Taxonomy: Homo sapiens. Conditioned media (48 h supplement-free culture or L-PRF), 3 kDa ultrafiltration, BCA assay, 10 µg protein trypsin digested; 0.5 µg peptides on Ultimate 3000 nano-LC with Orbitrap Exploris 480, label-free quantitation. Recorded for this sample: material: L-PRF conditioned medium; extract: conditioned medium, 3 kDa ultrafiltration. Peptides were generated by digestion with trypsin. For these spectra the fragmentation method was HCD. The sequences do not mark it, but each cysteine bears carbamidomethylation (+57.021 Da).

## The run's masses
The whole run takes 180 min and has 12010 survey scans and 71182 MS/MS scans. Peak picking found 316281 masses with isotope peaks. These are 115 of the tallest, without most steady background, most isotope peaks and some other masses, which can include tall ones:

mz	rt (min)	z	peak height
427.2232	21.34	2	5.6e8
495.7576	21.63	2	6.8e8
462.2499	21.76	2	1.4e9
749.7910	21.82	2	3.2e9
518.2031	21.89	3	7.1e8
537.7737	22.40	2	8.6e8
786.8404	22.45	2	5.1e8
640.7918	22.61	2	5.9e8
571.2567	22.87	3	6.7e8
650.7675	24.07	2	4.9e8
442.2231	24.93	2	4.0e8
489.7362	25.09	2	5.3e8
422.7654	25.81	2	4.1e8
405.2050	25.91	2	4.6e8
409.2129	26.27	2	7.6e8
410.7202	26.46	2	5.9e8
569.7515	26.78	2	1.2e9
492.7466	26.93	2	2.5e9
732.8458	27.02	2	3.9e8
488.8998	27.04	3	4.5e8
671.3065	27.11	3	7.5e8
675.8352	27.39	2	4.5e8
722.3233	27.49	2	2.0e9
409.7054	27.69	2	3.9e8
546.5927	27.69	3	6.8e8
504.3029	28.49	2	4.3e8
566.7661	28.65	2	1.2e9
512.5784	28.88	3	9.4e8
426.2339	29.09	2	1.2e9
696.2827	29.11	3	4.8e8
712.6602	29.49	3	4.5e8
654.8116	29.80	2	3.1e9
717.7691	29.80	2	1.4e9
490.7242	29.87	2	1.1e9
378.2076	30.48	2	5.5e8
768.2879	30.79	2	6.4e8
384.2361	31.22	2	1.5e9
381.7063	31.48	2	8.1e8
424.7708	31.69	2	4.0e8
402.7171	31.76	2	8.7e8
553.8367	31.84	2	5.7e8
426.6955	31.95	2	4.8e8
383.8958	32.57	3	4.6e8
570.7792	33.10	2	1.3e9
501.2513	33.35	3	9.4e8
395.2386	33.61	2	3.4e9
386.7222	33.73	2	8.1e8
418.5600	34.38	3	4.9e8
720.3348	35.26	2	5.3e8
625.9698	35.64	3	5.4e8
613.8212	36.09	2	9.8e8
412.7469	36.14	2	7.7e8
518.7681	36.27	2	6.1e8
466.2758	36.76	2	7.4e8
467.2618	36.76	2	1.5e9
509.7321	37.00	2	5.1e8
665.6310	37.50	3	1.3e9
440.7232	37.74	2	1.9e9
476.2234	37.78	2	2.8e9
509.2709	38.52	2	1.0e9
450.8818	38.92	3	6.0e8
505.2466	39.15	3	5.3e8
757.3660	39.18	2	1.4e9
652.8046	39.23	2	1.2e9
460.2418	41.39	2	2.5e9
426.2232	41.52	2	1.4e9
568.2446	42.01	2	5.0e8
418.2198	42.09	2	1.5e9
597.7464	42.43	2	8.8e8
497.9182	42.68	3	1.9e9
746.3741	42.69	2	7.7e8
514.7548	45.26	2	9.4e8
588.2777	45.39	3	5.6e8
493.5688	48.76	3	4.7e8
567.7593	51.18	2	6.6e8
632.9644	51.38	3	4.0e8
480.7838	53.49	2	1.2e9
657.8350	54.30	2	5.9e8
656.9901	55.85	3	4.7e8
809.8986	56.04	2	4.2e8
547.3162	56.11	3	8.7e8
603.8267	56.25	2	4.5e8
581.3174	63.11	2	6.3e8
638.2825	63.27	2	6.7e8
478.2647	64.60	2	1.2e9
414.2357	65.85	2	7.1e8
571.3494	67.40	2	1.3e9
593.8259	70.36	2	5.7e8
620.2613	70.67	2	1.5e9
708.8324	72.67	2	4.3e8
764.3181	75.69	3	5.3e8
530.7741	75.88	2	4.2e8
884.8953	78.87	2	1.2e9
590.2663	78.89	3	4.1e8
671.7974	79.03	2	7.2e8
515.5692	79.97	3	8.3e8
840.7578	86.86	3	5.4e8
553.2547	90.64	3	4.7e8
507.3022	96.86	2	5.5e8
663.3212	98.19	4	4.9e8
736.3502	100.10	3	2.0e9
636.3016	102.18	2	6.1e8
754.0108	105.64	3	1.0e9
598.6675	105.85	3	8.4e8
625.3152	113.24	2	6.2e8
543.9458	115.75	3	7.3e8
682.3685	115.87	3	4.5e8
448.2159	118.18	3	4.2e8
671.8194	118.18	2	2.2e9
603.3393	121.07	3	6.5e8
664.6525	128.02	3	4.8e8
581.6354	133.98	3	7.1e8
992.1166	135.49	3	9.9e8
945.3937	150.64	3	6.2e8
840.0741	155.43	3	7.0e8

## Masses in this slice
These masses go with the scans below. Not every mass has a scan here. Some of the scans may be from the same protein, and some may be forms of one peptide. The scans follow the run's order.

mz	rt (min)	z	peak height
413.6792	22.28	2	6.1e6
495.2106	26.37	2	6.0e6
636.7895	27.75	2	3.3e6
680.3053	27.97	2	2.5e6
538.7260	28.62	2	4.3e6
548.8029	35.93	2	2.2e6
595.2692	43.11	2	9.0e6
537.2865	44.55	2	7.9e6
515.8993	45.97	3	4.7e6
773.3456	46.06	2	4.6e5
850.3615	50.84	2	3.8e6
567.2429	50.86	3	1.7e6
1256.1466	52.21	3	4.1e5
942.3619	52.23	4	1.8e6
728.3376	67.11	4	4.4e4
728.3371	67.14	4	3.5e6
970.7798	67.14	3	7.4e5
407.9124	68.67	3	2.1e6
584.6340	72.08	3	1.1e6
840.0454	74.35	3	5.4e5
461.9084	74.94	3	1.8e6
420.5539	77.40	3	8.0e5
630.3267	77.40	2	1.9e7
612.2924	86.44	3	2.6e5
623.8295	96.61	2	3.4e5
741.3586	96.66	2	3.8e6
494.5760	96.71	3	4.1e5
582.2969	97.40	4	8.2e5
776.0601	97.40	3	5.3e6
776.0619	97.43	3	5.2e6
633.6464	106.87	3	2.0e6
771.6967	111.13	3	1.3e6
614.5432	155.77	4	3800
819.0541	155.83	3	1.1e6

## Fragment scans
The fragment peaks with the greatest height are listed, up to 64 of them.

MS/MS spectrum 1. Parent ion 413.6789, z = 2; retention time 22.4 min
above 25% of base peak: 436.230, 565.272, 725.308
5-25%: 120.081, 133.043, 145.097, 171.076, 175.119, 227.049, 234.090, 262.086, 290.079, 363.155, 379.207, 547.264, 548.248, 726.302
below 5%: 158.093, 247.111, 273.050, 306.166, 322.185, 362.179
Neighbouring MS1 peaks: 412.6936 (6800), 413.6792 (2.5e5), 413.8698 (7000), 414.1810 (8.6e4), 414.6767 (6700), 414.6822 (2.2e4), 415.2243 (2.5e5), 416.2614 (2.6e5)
Annotation:
Imm-F: 120.081
Imm-C(cam): 133.043
y1-NH3: 158.093
y1: 175.119
a2: 234.090
b2: 262.086
internal CE: 290.079
y2: 322.185
y3-NH3: 362.179
y6²⁺: 363.155
y3: 379.207
y4: 436.230
y5-H2O: 547.264
y5-NH3: 548.248
y5: 565.272
y6: 725.308
Sequence: TCEGGFR, 99%

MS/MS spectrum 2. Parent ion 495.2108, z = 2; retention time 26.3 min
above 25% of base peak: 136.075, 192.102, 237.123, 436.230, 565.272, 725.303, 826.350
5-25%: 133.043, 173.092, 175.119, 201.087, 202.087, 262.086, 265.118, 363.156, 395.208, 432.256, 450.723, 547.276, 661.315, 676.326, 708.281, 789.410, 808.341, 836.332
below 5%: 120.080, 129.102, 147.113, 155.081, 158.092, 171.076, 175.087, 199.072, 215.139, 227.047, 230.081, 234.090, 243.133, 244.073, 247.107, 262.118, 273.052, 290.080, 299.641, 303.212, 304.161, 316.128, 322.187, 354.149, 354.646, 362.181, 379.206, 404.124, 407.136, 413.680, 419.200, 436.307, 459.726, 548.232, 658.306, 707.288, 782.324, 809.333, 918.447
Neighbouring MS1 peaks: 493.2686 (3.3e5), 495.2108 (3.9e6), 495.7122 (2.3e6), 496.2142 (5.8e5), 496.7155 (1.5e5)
Relative to scan 1, the neutral mass is about 163.06 Da heavier. Recurring here: scan 1's y1, y2, y3, y4, y5, y6 and y6²⁺.
Annotation:
Imm-F: 120.080
Imm-C(cam): 133.043
Imm-Y: 136.075
y1-NH3: 158.092
y1: 175.119
internal TC-CO: 234.090
a2: 237.123
internal TC-H2O: 244.073
b2-H2O: 247.107
internal TC: 262.086
internal GGF: 262.118
b2: 265.118
internal CE: 290.080
y2: 322.187
y6-H2O²⁺: 354.149
y6-NH3²⁺: 354.646
y3-NH3: 362.181
y6²⁺: 363.156
y3: 379.206
internal CEGG: 404.124
b3-H2O: 407.136
y7²⁺: 413.680
y4-NH3: 419.200
y4: 436.230
y5: 565.272
y6-H2O: 707.288
y6-NH3: 708.281
y6: 725.303
y7-H2O: 808.341
y7: 826.350
Sequence: YTCEGGFR, 99%

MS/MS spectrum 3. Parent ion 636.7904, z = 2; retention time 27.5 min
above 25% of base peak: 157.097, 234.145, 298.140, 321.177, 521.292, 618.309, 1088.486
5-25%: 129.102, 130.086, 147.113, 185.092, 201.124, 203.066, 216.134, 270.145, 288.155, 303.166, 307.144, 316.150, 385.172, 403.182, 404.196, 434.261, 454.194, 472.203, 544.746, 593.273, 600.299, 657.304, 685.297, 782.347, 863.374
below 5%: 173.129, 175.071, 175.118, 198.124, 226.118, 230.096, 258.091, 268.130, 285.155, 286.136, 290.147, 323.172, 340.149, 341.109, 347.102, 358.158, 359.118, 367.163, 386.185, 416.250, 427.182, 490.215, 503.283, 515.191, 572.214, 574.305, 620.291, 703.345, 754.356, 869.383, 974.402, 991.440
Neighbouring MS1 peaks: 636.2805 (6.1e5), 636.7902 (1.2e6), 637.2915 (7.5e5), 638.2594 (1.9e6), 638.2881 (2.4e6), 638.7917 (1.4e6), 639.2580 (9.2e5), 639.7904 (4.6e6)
Annotation:
y1-H2O: 129.102
y1-NH3: 130.086
y1: 147.113
a2: 157.097
b2: 185.092
y2: 307.144
internal PPQ: 323.172
internal CEG: 347.102
y3-H2O: 386.185
y3: 404.196
internal PQCE: 515.191
y9²⁺: 544.746
internal PQCEG: 572.214
y5: 574.305
y10²⁺: 593.273
internal PQCEGL: 685.297
y6: 703.345
y7: 863.374
b8: 869.383
y8-NH3: 974.402
y8: 991.440
y9: 1088.486
Sequence: SPPQCEGLPCK, 99%

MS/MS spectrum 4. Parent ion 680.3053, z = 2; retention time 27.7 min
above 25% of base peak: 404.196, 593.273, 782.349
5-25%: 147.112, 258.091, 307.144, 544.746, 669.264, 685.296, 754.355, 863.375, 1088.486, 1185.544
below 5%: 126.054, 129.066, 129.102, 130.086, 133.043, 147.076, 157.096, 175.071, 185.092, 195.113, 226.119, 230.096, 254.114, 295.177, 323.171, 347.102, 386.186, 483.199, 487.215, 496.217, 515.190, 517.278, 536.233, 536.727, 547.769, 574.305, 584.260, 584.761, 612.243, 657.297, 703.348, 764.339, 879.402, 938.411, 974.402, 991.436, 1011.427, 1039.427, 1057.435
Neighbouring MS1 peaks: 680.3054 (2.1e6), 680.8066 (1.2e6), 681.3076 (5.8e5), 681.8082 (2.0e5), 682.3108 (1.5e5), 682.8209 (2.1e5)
Compared with scan 3, the neutral mass is about 87.03 Da heavier. Recurring here: scan 3's y3, y5, y6, y7, y8, y9, y9²⁺ and y10²⁺.
Annotation:
y1-H2O: 129.102
y1-NH3: 130.086
Imm-C(cam): 133.043
a2: 147.076
y1: 147.112
internal SP-CO: 157.096
b2: 175.071
internal SP: 185.092
internal PP: 195.113
internal PQ: 226.119
internal PC-CO: 230.096
b3-H2O: 254.114
internal PC: 258.091
y2: 307.144
internal PPQ: 323.171
internal CEG: 347.102
y3-H2O: 386.186
y3: 404.196
internal PPQC: 483.199
y8-H2O²⁺: 487.215
y8²⁺: 496.217
internal PQCE: 515.190
y4: 517.278
y9-NH3²⁺: 536.233
y9²⁺: 544.746
y5: 574.305
y10-H2O²⁺: 584.260
y10-NH3²⁺: 584.761
y10²⁺: 593.273
internal PPQCE: 612.243
internal PPQCEG: 669.264
internal PQCEGL: 685.296
y6: 703.348
y7: 863.375
b9-H2O: 938.411
y8-NH3: 974.402
y8: 991.436
y9: 1088.486
y10: 1185.544
Sequence: SSPPQCEGLPCK, 99%

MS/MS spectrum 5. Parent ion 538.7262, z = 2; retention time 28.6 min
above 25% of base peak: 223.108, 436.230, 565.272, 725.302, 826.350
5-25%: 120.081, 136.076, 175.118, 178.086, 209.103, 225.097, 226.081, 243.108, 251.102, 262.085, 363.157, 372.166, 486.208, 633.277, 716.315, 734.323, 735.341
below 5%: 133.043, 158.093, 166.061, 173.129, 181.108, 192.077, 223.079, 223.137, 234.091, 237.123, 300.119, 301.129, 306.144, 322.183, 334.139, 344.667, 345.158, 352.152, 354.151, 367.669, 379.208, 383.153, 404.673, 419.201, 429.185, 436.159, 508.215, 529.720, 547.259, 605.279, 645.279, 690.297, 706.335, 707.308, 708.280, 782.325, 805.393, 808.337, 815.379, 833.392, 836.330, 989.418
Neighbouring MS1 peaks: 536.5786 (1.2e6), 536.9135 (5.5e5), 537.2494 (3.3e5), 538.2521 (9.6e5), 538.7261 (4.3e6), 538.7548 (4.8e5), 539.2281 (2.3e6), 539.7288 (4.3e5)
Against scan 2, this peptide measures about 87.03 Da heavier. Recurring here: scan 2's y1, y2, y3, y4, y5, y6, y6²⁺ and y7. Moved by the same mass: scan 2's b2 to 352.152 (b3 here).
Annotation:
Imm-F: 120.081
Imm-C(cam): 133.043
Imm-Y: 136.076
y1-NH3: 158.093
y1: 175.118
a2: 223.108
internal TC-CO: 234.091
b2: 251.102
internal TC: 262.085
y2: 322.183
b3-H2O: 334.139
b3: 352.152
y6-H2O²⁺: 354.151
y6²⁺: 363.157
y3: 379.208
y7-H2O²⁺: 404.673
y4-NH3: 419.201
y4: 436.230
y8-H2O²⁺: 486.208
precursor-H2O²⁺: 529.720
y5-H2O: 547.259
y5: 565.272
y6-NH3: 708.280
y6: 725.302
y7-H2O: 808.337
y7: 826.350
y8: 989.418
Sequence: SYTCEGGFR, 99%

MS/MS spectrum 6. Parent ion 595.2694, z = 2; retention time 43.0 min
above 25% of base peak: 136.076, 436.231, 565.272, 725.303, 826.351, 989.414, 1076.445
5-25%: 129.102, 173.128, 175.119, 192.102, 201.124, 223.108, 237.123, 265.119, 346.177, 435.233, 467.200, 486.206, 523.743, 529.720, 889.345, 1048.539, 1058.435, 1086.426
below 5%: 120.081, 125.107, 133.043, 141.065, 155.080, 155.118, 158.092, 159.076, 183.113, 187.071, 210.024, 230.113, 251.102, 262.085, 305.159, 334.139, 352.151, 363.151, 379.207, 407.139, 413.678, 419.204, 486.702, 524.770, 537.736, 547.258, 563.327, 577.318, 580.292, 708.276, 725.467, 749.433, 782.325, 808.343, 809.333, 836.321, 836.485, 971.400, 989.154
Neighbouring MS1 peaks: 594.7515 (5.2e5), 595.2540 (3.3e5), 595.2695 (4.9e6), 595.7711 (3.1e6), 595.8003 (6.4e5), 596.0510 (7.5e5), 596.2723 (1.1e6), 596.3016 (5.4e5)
Compared with scan 5, this peptide measures about 113.09 Da heavier. The peaks in common include scan 5's y1, y3, y4, y5, y6, y6²⁺, y7 and y8.
Annotation:
Imm-F: 120.081
Imm-C(cam): 133.043
Imm-Y: 136.076
y1-NH3: 158.092
internal EG-CO: 159.076
a2: 173.128
y1: 175.119
b2-H2O: 183.113
internal EG: 187.071
b2: 201.124
internal SY-CO: 223.108
internal YT-CO: 237.123
internal SY: 251.102
internal TC: 262.085
internal YT: 265.119
y2-NH3: 305.159
internal SYT-H2O: 334.139
b3-H2O: 346.177
internal SYT: 352.151
y6²⁺: 363.151
y3: 379.207
y7²⁺: 413.678
y4-NH3: 419.204
y4: 436.231
y8-H2O²⁺: 486.206
y8-NH3²⁺: 486.702
y9-H2O²⁺: 529.720
y5-H2O: 547.258
y5: 565.272
y6-NH3: 708.276
y6: 725.303
y7-H2O: 808.343
y7: 826.351
y8-H2O: 971.400
y8: 989.414
y9-H2O: 1058.435
y9: 1076.445
Sequence: LSYTCEGGFR, 99%

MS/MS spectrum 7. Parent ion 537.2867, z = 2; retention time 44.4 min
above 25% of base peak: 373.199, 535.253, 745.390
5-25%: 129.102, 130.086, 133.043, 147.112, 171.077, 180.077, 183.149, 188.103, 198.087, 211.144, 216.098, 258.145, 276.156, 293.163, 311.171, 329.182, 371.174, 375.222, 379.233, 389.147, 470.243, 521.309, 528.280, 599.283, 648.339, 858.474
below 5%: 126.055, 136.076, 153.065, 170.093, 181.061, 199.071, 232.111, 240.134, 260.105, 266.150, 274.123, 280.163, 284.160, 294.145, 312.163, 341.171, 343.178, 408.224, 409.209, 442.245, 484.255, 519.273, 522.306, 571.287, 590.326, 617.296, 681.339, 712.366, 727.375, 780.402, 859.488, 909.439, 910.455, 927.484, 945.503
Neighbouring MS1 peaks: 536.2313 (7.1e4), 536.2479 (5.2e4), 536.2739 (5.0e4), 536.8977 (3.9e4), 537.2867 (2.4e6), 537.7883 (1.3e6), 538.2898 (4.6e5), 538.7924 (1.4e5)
Annotation:
y1-H2O: 129.102
y1-NH3: 130.086
Imm-C(cam): 133.043
y1: 147.112
internal IP-CO: 183.149
a2: 188.103
b2-H2O: 198.087
b2-NH3: 199.071
internal IP: 211.144
b2: 216.098
internal CV-CO: 232.111
y2-H2O: 258.145
internal CV: 260.105
internal LC: 274.123
y2: 276.156
b3-H2O: 311.171
b3: 329.182
internal PLC: 371.174
y6²⁺: 373.199
y3: 375.222
internal CVE: 389.147
b4-H2O: 408.224
b4-NH3: 409.209
internal PLCV: 470.243
internal IPLC: 484.255
b5-H2O: 521.309
precursor-H2O²⁺: 528.280
y4: 535.253
internal PLCVE: 599.283
y5: 648.339
b6-H2O: 681.339
y6-H2O: 727.375
y6: 745.390
b7-H2O: 780.402
y7: 858.474
y8: 945.503
Sequence: QSIPLCVEK, 99%

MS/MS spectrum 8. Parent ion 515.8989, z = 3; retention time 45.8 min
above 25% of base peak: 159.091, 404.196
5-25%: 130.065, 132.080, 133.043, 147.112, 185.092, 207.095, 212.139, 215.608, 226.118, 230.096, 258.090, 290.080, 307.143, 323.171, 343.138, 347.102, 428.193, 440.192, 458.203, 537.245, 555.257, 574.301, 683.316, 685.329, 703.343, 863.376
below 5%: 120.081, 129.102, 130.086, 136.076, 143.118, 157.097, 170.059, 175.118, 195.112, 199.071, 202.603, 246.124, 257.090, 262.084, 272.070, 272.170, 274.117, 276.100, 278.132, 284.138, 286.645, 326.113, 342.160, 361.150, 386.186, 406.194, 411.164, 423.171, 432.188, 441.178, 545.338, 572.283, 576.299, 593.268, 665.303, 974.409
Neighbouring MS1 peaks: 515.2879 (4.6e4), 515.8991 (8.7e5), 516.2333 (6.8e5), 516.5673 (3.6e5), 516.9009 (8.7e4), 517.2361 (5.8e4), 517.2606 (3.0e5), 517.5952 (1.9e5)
Compared with scan 4, the neutral mass is about 186.08 Da heavier. Recurring here: that scan's y1, y2, y3, y5, y6, y7 and y10²⁺. Shifted by that mass: scan 4's b2 to 361.150 (b3 here).
Annotation:
y1-H2O: 129.102
y1-NH3: 130.086
Imm-C(cam): 133.043
y1: 147.112
internal SP-CO: 157.097
Imm-W: 159.091
internal SP: 185.092
internal PP: 195.112
y3²⁺: 202.603
internal PQ: 226.118
internal PC-CO: 230.096
a2: 246.124
internal PC: 258.090
internal CE-CO: 262.084
internal CE-H2O: 272.070
b2: 274.117
internal CE: 290.080
y2: 307.143
internal PPQ: 323.171
b3-H2O: 343.138
internal CEG: 347.102
b3: 361.150
y3-H2O: 386.186
y3: 404.196
internal GLPC: 428.193
y7²⁺: 432.188
b4-H2O: 440.192
b4: 458.203
b5-H2O: 537.245
b5: 555.257
y5: 574.301
y10²⁺: 593.268
b6-H2O: 665.303
b6: 683.316
y6-H2O: 685.329
y6: 703.343
y7: 863.376
y8-NH3: 974.409
Sequence: WSSPPQCEGLPCK, 99%

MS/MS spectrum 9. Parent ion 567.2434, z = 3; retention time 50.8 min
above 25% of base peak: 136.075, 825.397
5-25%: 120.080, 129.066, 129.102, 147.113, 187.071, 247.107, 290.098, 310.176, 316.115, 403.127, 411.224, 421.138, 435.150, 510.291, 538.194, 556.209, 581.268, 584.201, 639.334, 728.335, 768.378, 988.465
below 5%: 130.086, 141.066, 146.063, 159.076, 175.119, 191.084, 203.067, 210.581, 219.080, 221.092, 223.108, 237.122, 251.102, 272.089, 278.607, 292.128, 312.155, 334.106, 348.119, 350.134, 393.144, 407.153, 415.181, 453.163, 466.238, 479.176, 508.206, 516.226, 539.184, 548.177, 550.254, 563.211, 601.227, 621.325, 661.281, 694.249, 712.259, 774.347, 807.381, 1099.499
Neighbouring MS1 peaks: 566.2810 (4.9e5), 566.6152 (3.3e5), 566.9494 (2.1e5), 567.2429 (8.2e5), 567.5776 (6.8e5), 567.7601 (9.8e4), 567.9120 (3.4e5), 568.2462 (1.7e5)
Annotation:
y1-H2O: 129.102
y1-NH3: 130.086
Imm-Y: 136.075
y1: 147.113
internal GE-CO: 159.076
internal GE: 187.071
a2: 191.084
internal SD: 203.067
b2: 219.080
internal YG: 221.092
internal SY-CO: 223.108
internal SY: 251.102
internal SDS-H2O: 272.089
internal SDS: 290.098
internal YQ: 292.128
y2: 310.176
internal GEE: 316.115
b3: 334.106
internal YGE: 350.134
a4: 393.144
b4-H2O: 403.127
y3: 411.224
internal GEEV: 415.181
b4: 421.138
internal SDSY: 453.163
internal YGEE: 479.176
y4: 510.291
y9-NH3²⁺: 550.254
a5: 556.209
b5: 584.201
y5-H2O: 621.325
y5: 639.334
b6-H2O: 694.249
b6: 712.259
y6: 768.378
y7-H2O: 807.381
y7: 825.397
y8: 988.465
y9-NH3: 1099.499
Sequence: MSDSYQYGEEVTYK, 99%

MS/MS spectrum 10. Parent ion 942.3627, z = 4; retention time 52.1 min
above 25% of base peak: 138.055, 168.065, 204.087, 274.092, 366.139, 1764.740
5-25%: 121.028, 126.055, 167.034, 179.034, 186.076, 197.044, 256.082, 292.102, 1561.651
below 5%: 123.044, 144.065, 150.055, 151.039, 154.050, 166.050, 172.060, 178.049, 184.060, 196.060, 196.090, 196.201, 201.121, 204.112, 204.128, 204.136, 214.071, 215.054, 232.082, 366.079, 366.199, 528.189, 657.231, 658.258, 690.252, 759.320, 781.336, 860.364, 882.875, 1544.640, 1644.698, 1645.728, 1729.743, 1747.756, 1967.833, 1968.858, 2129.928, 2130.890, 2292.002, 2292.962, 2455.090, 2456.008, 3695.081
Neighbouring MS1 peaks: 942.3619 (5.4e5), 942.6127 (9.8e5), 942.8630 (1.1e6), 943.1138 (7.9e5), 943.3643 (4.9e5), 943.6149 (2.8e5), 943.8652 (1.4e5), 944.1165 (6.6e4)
Annotation:
HexNAc fragment oxonium: 138.055
HexNAc fragment oxonium: 144.065
HexNAc-2H2O oxonium: 168.065
HexNAc-H2O oxonium: 186.076
b2: 201.121
HexNAc oxonium: 204.087
y2: 204.136
NeuAc-H2O oxonium: 274.092
NeuAc oxonium: 292.102
HexHexNAc oxonium: 366.139
Hex2HexNAc oxonium: 528.189
HexHexNAcNeuAc oxonium: 657.231
y5: 658.258
y6: 759.320
Y0²⁺: 781.336
y7: 860.364
Y1²⁺: 882.875
Y0: 1561.651
Y1: 1764.740
Y2: 1967.833
Sequence: ISEEN(+2204.77)ETTCYMGK, 90%

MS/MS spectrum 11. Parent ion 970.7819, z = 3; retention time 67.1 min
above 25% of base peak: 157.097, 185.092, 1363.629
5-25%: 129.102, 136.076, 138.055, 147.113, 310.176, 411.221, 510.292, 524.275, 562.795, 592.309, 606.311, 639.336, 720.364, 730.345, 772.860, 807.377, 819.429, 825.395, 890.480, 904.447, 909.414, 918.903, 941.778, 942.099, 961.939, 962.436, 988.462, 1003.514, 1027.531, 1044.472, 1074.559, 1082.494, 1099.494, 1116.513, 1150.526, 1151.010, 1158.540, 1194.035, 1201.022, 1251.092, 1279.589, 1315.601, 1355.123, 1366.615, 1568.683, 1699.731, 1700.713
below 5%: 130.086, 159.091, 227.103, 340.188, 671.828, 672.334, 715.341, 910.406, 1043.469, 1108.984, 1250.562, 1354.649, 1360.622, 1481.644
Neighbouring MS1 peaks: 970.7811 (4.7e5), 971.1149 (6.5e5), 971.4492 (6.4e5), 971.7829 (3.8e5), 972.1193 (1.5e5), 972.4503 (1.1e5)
Against scan 9, this peptide measures about 1210.62 Da heavier. Recurring here: that scan's y1, y2, y3, y4, y5, y7 and y8.
Annotation:
y1-H2O: 129.102
y1-NH3: 130.086
Imm-Y: 136.076
y1: 147.113
a2: 157.097
b2: 185.092
internal PE: 227.103
y2: 310.176
internal PEI: 340.188
y3: 411.221
y4: 510.292
b5: 524.275
b12²⁺: 606.311
y5: 639.336
b13²⁺: 671.828
b13²⁺+i: 672.334
b14²⁺: 715.341
b7-H2O: 730.345
b15²⁺: 772.860
y7-H2O: 807.377
y7: 825.395
b9: 904.447
y24³⁺: 909.414
y15²⁺: 918.903
b18²⁺: 961.939
b18²⁺+i: 962.436
y8: 988.462
b10: 1003.514
b19²⁺: 1043.469
y18-H2O²⁺: 1044.472
b11: 1074.559
y9-NH3: 1099.494
y9: 1116.513
y20²⁺: 1150.526
y21²⁺: 1194.035
b22²⁺: 1201.022
b23²⁺: 1250.562
y10: 1279.589
y24-NH3²⁺: 1355.123
y24²⁺: 1363.629
y11: 1366.615
y12: 1481.644
y13: 1568.683
y14: 1699.731
Sequence: SPPEISHGVVAHMSDSYQYGEEVTYK, 99%

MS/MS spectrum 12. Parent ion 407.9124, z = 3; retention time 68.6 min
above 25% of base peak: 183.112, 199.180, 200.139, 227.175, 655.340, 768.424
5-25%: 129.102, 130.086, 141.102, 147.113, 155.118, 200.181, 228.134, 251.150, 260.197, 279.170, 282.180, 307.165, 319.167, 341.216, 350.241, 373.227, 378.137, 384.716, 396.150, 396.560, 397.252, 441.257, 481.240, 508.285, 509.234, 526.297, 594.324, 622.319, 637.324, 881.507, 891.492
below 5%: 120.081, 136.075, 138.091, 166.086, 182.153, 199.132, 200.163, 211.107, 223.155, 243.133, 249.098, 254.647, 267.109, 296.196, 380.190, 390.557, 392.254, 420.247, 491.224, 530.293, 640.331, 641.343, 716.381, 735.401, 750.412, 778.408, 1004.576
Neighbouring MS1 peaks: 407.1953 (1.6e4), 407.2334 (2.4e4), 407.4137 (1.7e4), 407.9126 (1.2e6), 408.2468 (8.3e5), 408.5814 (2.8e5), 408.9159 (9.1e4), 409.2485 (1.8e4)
Annotation:
y1-H2O: 129.102
y1-NH3: 130.086
y1: 147.113
y3²⁺: 199.132
internal LI-CO: 199.180
a2: 200.139
b2-NH3: 211.107
internal HL-CO: 223.155
internal LI: 227.175
b2: 228.134
internal LE: 243.133
internal EH-H2O: 249.098
internal HL: 251.150
y4-H2O²⁺: 254.647
y2: 260.197
internal EH: 267.109
y5-H2O²⁺: 319.167
b3: 341.216
internal EEH-H2O: 378.137
internal EHL: 380.190
y6²⁺: 384.716
internal EEH: 396.150
y3: 397.252
y7²⁺: 441.257
y4-H2O: 508.285
internal LEEH: 509.234
y4: 526.297
y5-H2O: 637.324
y5: 655.340
y6-H2O: 750.412
y6: 768.424
y7: 881.507
Sequence: NLIILEEHLK, 99%

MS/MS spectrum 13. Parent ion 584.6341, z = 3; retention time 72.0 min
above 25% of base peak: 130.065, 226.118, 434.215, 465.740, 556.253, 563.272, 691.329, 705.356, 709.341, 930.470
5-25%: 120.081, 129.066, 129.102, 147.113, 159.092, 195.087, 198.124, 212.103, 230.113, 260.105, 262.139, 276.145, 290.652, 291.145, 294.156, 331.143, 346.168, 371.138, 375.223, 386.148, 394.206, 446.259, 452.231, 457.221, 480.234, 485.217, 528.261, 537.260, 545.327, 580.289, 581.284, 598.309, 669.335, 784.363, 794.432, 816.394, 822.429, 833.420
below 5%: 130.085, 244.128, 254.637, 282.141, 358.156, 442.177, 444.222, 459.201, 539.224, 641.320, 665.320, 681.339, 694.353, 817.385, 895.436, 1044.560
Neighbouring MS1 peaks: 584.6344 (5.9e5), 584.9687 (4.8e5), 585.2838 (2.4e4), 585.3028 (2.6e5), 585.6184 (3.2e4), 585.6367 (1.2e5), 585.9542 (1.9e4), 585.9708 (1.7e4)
Annotation:
y1-H2O: 129.102
y1-NH3: 130.085
y1: 147.113
Imm-W: 159.092
b2: 195.087
internal PQ-CO: 198.124
internal TQ-H2O: 212.103
internal PQ: 226.118
internal TQ: 230.113
y2-H2O: 244.128
internal CV: 260.105
y2: 262.139
b3-H2O: 276.145
b5-H2O²⁺: 282.141
b5²⁺: 291.145
b3: 294.156
internal CVA: 331.143
b6-H2O²⁺: 346.168
y3: 375.223
internal PQC: 386.148
internal GVWT: 444.222
y4: 446.259
y8-NH3²⁺: 457.221
internal QCVA: 459.201
y8²⁺: 465.740
b4: 480.234
internal PQCV: 485.217
y5: 545.327
internal PQCVA: 556.253
b5-H2O: 563.272
b5: 581.284
internal PQCVAI: 669.335
b6-H2O: 691.329
y6: 705.356
b6: 709.341
a7: 794.432
y7-NH3: 816.394
b7: 822.429
y7: 833.420
y8: 930.470
Sequence: HGVWTQLPQCVAIDK, 99%

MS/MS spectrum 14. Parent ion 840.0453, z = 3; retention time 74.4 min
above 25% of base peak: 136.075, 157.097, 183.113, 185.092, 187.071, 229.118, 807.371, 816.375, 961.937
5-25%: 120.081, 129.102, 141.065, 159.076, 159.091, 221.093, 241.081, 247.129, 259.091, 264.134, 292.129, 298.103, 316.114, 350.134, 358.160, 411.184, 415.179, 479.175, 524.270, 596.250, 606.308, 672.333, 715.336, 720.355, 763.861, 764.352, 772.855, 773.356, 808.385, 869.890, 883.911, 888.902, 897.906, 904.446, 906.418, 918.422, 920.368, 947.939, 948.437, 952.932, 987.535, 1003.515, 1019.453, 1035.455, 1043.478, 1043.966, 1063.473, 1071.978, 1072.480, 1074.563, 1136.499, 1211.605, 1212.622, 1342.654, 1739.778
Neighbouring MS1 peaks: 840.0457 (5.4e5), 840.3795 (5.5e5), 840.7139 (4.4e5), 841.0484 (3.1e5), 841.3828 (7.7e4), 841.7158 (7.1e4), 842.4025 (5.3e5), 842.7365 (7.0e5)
Against scan 11, this peptide measures about 392.21 Da lighter. Recurring here: that scan's b9, b10, b11, b12²⁺, b14²⁺, b15²⁺, b18²⁺ and b19²⁺. Shifted by that mass: that scan's y5 to 247.129 (y2 here), y8 to 596.250 (y5 here).
Annotation:
Imm-Y: 136.075
a2: 157.097
internal GE-CO: 159.076
b2: 185.092
internal GE: 187.071
internal YG: 221.093
y2-H2O: 229.118
internal EE-H2O: 241.081
y2: 247.129
internal EE: 259.091
b3-H2O: 264.134
internal YQ: 292.129
internal GEE-H2O: 298.103
internal GEE: 316.114
internal YGE: 350.134
y3-H2O: 358.160
b4: 411.184
y4-H2O: 415.179
internal YGEE: 479.175
b5: 524.270
y5: 596.250
b12²⁺: 606.308
b14²⁺: 715.336
b15-H2O²⁺: 763.861
b15²⁺: 772.855
b15²⁺+i: 773.356
b16-H2O²⁺: 807.371
b16²⁺: 816.375
b17-H2O²⁺: 888.902
b17²⁺: 897.906
b9: 904.446
b18-H2O²⁺: 952.932
b18²⁺: 961.937
b10: 1003.515
b19²⁺: 1043.478
b20-NH3²⁺: 1063.473
b20²⁺: 1071.978
b20²⁺+i: 1072.480
b11: 1074.563
b21²⁺: 1136.499
b12: 1211.605
b13: 1342.654
Sequence: SPPEISHGVVAHMSDSYQYGEEV, 99%

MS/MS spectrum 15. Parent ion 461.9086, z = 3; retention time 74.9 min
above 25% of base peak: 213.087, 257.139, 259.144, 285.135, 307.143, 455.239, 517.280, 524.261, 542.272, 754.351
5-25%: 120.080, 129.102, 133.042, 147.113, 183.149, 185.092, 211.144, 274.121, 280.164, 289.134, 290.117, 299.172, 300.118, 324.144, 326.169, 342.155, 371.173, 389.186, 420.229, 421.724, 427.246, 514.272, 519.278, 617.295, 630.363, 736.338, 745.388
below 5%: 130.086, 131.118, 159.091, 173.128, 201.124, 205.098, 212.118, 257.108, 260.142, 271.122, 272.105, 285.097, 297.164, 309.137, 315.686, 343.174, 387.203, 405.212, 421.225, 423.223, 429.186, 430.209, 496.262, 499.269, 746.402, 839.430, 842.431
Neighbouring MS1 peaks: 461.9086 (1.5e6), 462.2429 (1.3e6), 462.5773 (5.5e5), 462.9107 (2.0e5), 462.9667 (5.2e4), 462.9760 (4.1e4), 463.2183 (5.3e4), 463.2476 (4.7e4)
Annotation:
Imm-F: 120.080
y1-H2O: 129.102
y1-NH3: 130.086
Imm-C(cam): 133.042
y1: 147.113
internal LS-CO: 173.128
internal LP-CO: 183.149
internal SP: 185.092
internal LS: 201.124
internal FG: 205.098
internal LP: 211.144
internal PD: 213.087
a2: 257.139
y4²⁺: 259.144
internal IC: 274.121
b2: 285.135
y2-H2O: 289.134
y2-NH3: 290.117
internal SPD: 300.118
y2: 307.143
y5²⁺: 315.686
b3-H2O: 324.144
internal PDL: 326.169
b3: 342.155
internal PIC: 371.173
internal FGLS: 405.212
y3: 420.229
y7²⁺: 421.724
internal PDLP: 423.223
a4: 427.246
b4: 455.239
y4-H2O: 499.269
y4: 517.280
b5-H2O: 524.261
b5: 542.272
y5: 630.363
b7-H2O: 736.338
y6: 745.388
b7: 754.351
Sequence: HFGLSPDLPICK, 99%

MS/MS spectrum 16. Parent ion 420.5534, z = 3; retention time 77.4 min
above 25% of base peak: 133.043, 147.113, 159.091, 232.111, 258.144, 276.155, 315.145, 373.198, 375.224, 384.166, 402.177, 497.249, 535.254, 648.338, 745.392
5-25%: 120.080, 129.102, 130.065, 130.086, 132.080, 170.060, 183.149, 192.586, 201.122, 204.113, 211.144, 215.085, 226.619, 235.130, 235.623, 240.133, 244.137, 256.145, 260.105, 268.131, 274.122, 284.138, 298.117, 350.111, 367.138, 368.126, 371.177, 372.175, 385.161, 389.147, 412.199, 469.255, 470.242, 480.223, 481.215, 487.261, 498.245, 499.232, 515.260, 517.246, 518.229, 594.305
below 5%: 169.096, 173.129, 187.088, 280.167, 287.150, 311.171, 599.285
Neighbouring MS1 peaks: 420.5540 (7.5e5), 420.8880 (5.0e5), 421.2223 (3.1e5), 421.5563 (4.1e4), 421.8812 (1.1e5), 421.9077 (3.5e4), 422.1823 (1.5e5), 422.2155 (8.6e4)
Against scan 7, the neutral mass is about 186.08 Da heavier. The peaks in common include that scan's y1, y2, y3, y4, y5, y6 and y6²⁺. Moved by the same mass: scan 7's b2 to 402.177 (b3 here), b3 to 515.260 (b4 here).
Annotation:
y1-H2O: 129.102
y1-NH3: 130.086
Imm-C(cam): 133.043
y1: 147.113
Imm-W: 159.091
internal SI-CO: 173.129
internal IP-CO: 183.149
internal SI: 201.122
internal IP: 211.144
internal CV-CO: 232.111
y2-H2O: 258.144
internal CV: 260.105
y4²⁺: 268.131
internal LC: 274.122
y2: 276.155
a2: 287.150
b2-NH3: 298.117
b2: 315.145
internal PLC: 371.177
y6²⁺: 373.198
y3: 375.224
b3-H2O: 384.166
internal CVE: 389.147
b3: 402.177
internal PLCV: 470.242
b4-H2O: 497.249
b4: 515.260
y4-H2O: 517.246
y4-NH3: 518.229
y4: 535.254
b5-H2O: 594.305
internal PLCVE: 599.285
y5: 648.338
y6: 745.392
Sequence: WQSIPLCVEK, 99%

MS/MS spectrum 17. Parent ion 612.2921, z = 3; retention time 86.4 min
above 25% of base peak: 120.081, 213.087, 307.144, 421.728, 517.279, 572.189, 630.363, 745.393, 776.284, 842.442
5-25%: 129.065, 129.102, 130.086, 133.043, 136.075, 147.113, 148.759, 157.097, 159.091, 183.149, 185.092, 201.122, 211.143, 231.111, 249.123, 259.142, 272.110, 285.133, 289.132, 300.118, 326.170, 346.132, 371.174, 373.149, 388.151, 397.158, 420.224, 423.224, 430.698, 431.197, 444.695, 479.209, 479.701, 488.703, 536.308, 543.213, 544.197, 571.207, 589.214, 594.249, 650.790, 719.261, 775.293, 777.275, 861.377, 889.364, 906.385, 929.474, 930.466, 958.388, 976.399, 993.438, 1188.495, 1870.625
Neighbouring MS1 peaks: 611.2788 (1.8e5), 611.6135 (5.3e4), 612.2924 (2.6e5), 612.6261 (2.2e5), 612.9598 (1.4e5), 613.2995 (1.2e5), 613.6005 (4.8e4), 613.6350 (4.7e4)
Against scan 15, this peptide measures about 451.15 Da heavier. Shared peaks include scan 15's y1, y2, y3, y4, y4²⁺, y5, y6 and y7²⁺. Moved by the same mass: that scan's b4 to 906.385 (b7 here), b5 to 993.438 (b8 here).
Annotation:
Imm-F: 120.081
y1-H2O: 129.102
y1-NH3: 130.086
Imm-C(cam): 133.043
Imm-Y: 136.075
y1: 147.113
internal SP-CO: 157.097
internal LP-CO: 183.149
internal SP: 185.092
internal LS: 201.122
internal LP: 211.143
internal PD: 213.087
y4²⁺: 259.142
internal HF: 285.133
y2-H2O: 289.132
internal SPD: 300.118
y2: 307.144
internal PDL: 326.170
internal PIC: 371.174
b6-H2O²⁺: 388.151
b6²⁺: 397.158
y3: 420.224
y7²⁺: 421.728
internal PDLP: 423.224
b7-H2O²⁺: 444.695
b8-NH3²⁺: 488.703
y4: 517.279
internal PDLPI: 536.308
b4-H2O: 571.207
b4-NH3: 572.189
b4: 589.214
b10-H2O²⁺: 594.249
y5: 630.363
b11-H2O²⁺: 650.790
b5-NH3: 719.261
y6: 745.393
b6-H2O: 775.293
b6-NH3: 776.284
y7: 842.442
b7-NH3: 889.364
b7: 906.385
y8: 929.474
b8-NH3: 976.399
b8: 993.438
b10-NH3: 1188.495
Sequence: QCYHFGLSPDLPICK, 99%

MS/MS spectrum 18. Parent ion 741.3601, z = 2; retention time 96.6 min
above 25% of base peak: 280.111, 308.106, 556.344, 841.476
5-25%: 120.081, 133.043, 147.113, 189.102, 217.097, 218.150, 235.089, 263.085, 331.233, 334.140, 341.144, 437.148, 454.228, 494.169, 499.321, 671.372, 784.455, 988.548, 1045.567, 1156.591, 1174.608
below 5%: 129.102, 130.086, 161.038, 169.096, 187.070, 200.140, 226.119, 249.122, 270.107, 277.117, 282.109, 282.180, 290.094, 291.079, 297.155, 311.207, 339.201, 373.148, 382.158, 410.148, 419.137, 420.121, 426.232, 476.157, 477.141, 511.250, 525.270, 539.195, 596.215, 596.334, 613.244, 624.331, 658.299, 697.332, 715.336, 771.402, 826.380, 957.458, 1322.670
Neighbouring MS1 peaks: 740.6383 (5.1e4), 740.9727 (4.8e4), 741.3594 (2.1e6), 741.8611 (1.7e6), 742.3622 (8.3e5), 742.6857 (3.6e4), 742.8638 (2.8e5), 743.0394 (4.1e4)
Annotation:
Imm-F: 120.081
y1-H2O: 129.102
y1-NH3: 130.086
a1: 133.043
y1: 147.113
internal PA: 169.096
internal EG: 187.070
y2-H2O: 200.140
y2: 218.150
internal GPA: 226.119
internal FE-CO: 249.122
internal DGP: 270.107
internal FE: 277.117
a2: 280.111
internal PAI: 282.180
b2-H2O: 290.094
b2: 308.106
y3: 331.233
internal FEG: 334.140
internal GPAI: 339.201
internal DGPA: 341.144
b3-H2O: 419.137
b3: 437.148
b4-H2O: 476.157
b4: 494.169
y5: 499.321
y6: 556.344
y7: 671.372
y8: 784.455
y9: 841.476
y10: 988.548
y11: 1045.567
y12-H2O: 1156.591
y12: 1174.608
Sequence: CFEGFGIDGPAIAK, 99%

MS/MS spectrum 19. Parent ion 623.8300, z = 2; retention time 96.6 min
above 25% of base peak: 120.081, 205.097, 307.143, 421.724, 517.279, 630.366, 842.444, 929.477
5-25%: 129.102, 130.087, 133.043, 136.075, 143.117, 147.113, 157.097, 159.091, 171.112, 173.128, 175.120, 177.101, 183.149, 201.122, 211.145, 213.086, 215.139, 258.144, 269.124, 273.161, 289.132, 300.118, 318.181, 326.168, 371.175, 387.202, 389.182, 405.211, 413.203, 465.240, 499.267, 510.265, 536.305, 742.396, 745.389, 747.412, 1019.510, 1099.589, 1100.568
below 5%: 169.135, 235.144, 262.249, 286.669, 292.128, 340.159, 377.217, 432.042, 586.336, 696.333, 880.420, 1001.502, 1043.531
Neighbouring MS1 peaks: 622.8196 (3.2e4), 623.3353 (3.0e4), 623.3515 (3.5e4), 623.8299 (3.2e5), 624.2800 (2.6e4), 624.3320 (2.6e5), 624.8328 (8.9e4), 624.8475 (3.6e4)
Relative to scan 15, the neutral mass is about 137.06 Da lighter. Shared peaks include scan 15's y1, y2, y4, y5, y6 and y7²⁺. Shifted by that mass: that scan's b3 to 205.097 (b2 here), b4 to 318.181 (b3 here), b5 to 405.211 (b4 here).
Annotation:
Imm-F: 120.081
y1-H2O: 129.102
y1-NH3: 130.087
Imm-C(cam): 133.043
internal GL-CO: 143.117
y1: 147.113
internal GL: 171.112
internal LS-CO: 173.128
a2: 177.101
internal LP-CO: 183.149
internal LS: 201.122
b2: 205.097
internal LP: 211.145
internal PD: 213.086
internal GLS: 258.144
y2-H2O: 289.132
internal SPD: 300.118
y2: 307.143
b3: 318.181
internal PDL: 326.168
internal PIC: 371.175
a4: 377.217
b4-H2O: 387.202
b4: 405.211
internal LSPD: 413.203
y7²⁺: 421.724
y8²⁺: 465.240
y4-H2O: 499.267
y4: 517.279
internal PDLPI: 536.305
y5: 630.366
internal PDLPIC: 696.333
y6: 745.389
y7: 842.444
y8: 929.477
y10: 1099.589
Sequence: FGLSPDLPICK, 99%

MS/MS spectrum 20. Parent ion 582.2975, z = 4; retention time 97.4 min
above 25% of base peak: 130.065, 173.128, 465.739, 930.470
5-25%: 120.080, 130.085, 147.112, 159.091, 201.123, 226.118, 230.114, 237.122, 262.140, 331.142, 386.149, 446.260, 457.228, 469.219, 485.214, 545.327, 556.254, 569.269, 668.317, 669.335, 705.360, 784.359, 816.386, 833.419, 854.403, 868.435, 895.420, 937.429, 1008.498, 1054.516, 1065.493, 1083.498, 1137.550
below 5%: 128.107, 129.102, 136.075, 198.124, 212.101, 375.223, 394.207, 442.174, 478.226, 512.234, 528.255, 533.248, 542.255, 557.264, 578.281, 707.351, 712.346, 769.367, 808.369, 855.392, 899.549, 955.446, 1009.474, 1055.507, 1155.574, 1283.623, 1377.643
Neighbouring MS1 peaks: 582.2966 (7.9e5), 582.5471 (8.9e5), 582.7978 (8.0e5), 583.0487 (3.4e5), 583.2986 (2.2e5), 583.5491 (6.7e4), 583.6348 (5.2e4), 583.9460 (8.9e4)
Against scan 13, the neutral mass is about 574.28 Da heavier. Recurring here: scan 13's y2, y3, y4, y5, y6, y7, y8 and y8²⁺. Moved by the same mass, divided by the ion's charge: that scan's b2 to 769.367 (b7 here), b3 to 868.435 (b8 here), b4 to 1054.516 (b9 here), b5²⁺ to 578.281 (b10²⁺ here), b6 to 1283.623 (b11 here).
Annotation:
y1-H2O: 129.102
y1-NH3: 130.085
y1: 147.112
Imm-W: 159.091
a2: 173.128
internal PQ-CO: 198.124
b2: 201.123
internal TQ-H2O: 212.101
internal PQ: 226.118
internal TQ: 230.114
y2: 262.140
internal CVA: 331.142
y3: 375.223
internal PQC: 386.149
y4: 446.260
y8-NH3²⁺: 457.228
y8²⁺: 465.739
internal PQCV: 485.214
y5: 545.327
internal PQCVA: 556.254
b10²⁺: 578.281
internal PQCVAI: 669.335
y6: 705.360
b6: 712.346
b7: 769.367
y7-NH3: 816.386
y7: 833.419
b8: 868.435
y8: 930.470
b9: 1054.516
b10-H2O: 1137.550
b11: 1283.623
Sequence: SITCIHGVWTQLPQCVAIDK, 99%

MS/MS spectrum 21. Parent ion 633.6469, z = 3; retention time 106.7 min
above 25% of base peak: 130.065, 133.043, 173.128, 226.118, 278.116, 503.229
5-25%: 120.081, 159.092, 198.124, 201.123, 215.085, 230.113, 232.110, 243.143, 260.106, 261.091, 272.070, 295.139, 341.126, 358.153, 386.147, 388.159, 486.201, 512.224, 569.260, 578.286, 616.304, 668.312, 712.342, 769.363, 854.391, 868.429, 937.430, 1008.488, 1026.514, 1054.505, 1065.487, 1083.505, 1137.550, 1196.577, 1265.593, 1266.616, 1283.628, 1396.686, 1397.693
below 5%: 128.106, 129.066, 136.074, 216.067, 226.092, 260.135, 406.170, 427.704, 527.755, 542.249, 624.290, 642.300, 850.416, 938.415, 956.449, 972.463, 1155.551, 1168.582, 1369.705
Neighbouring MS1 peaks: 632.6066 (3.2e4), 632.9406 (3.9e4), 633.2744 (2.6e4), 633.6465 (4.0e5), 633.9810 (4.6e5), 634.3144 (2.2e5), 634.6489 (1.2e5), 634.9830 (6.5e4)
Compared with scan 20, the neutral mass is about 427.24 Da lighter. The peaks in common include that scan's b2, b6, b7, b8, b9, b10²⁺ and b11. Moved by the same mass: scan 20's y6 to 278.116 (y2 here), y7 to 406.170 (y3 here), y8 to 503.229 (y4 here).
Annotation:
Imm-C(cam): 133.043
Imm-W: 159.092
a2: 173.128
internal PQ-CO: 198.124
b2: 201.123
internal PQ: 226.118
internal TQ: 230.113
y2-H2O: 260.106
y2: 278.116
internal PQC: 386.147
y3: 406.170
y4-NH3: 486.201
y4: 503.229
internal TCIH: 512.224
b9²⁺: 527.755
b10²⁺: 578.286
y5: 616.304
b11²⁺: 642.300
b6: 712.342
b7: 769.363
b8-H2O: 850.416
b8: 868.429
a9: 1026.514
b9: 1054.505
b10-H2O: 1137.550
b10: 1155.551
b11-H2O: 1265.593
b11-NH3: 1266.616
b11: 1283.628
b12: 1396.686
b12+i: 1397.693
Sequence: SITCIHGVWTQLPQCV, 99%

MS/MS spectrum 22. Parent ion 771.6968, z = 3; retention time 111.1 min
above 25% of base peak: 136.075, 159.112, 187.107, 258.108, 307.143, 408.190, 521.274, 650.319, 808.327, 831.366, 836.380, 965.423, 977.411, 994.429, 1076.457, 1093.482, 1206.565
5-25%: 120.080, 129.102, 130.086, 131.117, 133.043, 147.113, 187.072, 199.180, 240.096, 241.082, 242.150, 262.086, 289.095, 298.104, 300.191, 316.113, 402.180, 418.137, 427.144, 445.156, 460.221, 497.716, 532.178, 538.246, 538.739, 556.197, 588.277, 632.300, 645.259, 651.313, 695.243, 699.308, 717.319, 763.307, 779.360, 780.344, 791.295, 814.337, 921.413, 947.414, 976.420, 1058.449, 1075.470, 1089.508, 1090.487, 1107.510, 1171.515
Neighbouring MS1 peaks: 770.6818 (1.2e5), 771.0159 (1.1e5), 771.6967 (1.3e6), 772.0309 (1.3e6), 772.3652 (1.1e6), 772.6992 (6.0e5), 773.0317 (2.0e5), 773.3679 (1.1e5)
Annotation:
y1-H2O: 129.102
y1-NH3: 130.086
Imm-C(cam): 133.043
Imm-Y: 136.075
y1: 147.113
a2: 159.112
internal EG: 187.072
b2: 187.107
internal QE-H2O: 240.096
internal IQ: 242.150
internal QE: 258.108
internal TC: 262.086
internal CQ: 289.095
internal EGE-H2O: 298.104
b3: 300.191
y2: 307.143
internal EGE: 316.113
internal LCQ: 402.180
y3: 408.190
internal CQE: 418.137
internal EGEE: 445.156
b4: 460.221
y4: 521.274
internal CQEN: 532.178
b5: 588.277
y5-H2O: 632.300
y5: 650.319
b6-H2O: 699.308
b6: 717.319
y6: 779.360
b7-NH3: 814.337
b7: 831.366
y7: 836.380
y8-H2O: 947.414
y8: 965.423
b8-H2O: 976.420
b8-NH3: 977.411
b8: 994.429
y9-H2O: 1075.470
y9-NH3: 1076.457
b9-H2O: 1089.508
b9-NH3: 1090.487
y9: 1093.482
b9: 1107.510
y10: 1206.565
Sequence: SVLCQENYLIQEGEEITCK, 99%

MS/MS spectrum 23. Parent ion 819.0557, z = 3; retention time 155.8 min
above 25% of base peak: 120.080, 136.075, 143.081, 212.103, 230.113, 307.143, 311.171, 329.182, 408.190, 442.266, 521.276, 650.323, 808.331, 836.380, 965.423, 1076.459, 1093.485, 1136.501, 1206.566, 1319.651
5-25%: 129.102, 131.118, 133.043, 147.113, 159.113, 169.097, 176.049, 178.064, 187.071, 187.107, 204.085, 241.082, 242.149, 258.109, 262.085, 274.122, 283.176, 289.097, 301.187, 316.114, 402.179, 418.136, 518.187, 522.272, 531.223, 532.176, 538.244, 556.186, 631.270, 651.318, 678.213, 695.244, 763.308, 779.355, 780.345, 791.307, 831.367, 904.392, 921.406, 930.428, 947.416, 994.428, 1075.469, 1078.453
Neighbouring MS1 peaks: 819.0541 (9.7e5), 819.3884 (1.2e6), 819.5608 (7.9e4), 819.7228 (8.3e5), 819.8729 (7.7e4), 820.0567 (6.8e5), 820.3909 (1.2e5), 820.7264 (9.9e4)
Against scan 22, this peptide measures about 142.08 Da heavier. Shared peaks include scan 22's y3, y4, y5, y6, y7, y8, y9 and y10. Shifted by that mass: scan 22's b2 to 329.182 (b3 here), b3 to 442.266 (b4 here), b8 to 1136.501 (b9 here).
Annotation:
y1-H2O: 129.102
Imm-C(cam): 133.043
Imm-Y: 136.075
b1: 143.081
y1: 147.113
internal SV-CO: 159.113
internal SV-H2O: 169.097
internal EG: 187.071
internal SV: 187.107
b2-H2O: 212.103
b2: 230.113
internal IQ: 242.149
internal QE: 258.109
internal TC: 262.085
internal LC: 274.122
internal CQ: 289.097
a3: 301.187
y2: 307.143
b3-H2O: 311.171
internal EGE: 316.114
b3: 329.182
internal LCQ: 402.179
y3: 408.190
internal CQE: 418.136
b4: 442.266
y4: 521.276
internal LCQE: 531.223
y9-H2O²⁺: 538.244
y5: 650.323
y11-H2O²⁺: 651.318
y6: 779.355
y7: 836.380
y8-H2O: 947.416
y8: 965.423
y9-H2O: 1075.469
y9-NH3: 1076.459
y9: 1093.485
b9: 1136.501
y10: 1206.566
y11: 1319.651
Sequence: (+43.01)-VSVLCQENYLIQEGEEITCK, 90%

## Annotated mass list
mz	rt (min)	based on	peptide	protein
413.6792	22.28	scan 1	TCEGGFR	CFH
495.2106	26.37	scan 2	YTCEGGFR	CFH
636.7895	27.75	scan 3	SPPQCEGLPCK	CFH
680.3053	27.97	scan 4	SSPPQCEGLPCK	CFH
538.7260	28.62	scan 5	SYTCEGGFR	CFH
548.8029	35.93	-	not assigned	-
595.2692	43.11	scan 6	LSYTCEGGFR	CFH
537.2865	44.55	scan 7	QSIPLCVEK	CFH
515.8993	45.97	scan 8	WSSPPQCEGLPCK	CFH
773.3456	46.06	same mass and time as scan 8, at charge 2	WSSPPQCEGLPCK	CFH
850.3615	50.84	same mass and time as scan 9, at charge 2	MSDSYQYGEEVTYK	CFH
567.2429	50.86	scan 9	MSDSYQYGEEVTYK	CFH
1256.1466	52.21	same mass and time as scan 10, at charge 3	ISEEN(+2204.77)ETTCYMGK	CFH
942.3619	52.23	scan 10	ISEEN(+2204.77)ETTCYMGK	CFH
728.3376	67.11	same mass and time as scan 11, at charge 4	SPPEISHGVVAHMSDSYQYGEEVTYK	CFH
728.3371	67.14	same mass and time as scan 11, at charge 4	SPPEISHGVVAHMSDSYQYGEEVTYK	CFH
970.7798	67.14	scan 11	SPPEISHGVVAHMSDSYQYGEEVTYK	CFH
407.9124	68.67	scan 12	NLIILEEHLK	CFH
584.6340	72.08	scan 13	HGVWTQLPQCVAIDK	CFH
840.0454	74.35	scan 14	SPPEISHGVVAHMSDSYQYGEEV	CFH
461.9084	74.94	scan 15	HFGLSPDLPICK	CFH
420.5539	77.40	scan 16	WQSIPLCVEK	CFH
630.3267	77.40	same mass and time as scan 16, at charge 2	WQSIPLCVEK	CFH
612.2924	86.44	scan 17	QCYHFGLSPDLPICK	CFH
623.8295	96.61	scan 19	FGLSPDLPICK	CFH
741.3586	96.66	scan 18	CFEGFGIDGPAIAK	CFH
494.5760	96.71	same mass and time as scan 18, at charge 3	CFEGFGIDGPAIAK	CFH
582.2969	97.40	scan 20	SITCIHGVWTQLPQCVAIDK	CFH
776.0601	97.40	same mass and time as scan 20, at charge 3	SITCIHGVWTQLPQCVAIDK	CFH
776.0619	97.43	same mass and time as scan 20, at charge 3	SITCIHGVWTQLPQCVAIDK	CFH
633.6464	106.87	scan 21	SITCIHGVWTQLPQCV	CFH
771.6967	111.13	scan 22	SVLCQENYLIQEGEEITCK	CFH
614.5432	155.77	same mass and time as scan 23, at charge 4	(+43.01)-VSVLCQENYLIQEGEEITCK	CFH
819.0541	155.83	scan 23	(+43.01)-VSVLCQENYLIQEGEEITCK	CFH

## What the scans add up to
- Scans 1, 2, 3, 4, 5, 6, 7, 8, 9, 10, 11, 12, 13, 14, 15, 16, 17, 18, 19, 20, 21, 22 and 23: 23 peptides of Complement factor H (CFH, P08603). These scans cover residues 610-624, 730-749, 757-766, 835-854, 858-867 and 897-972 of its 1231 residues.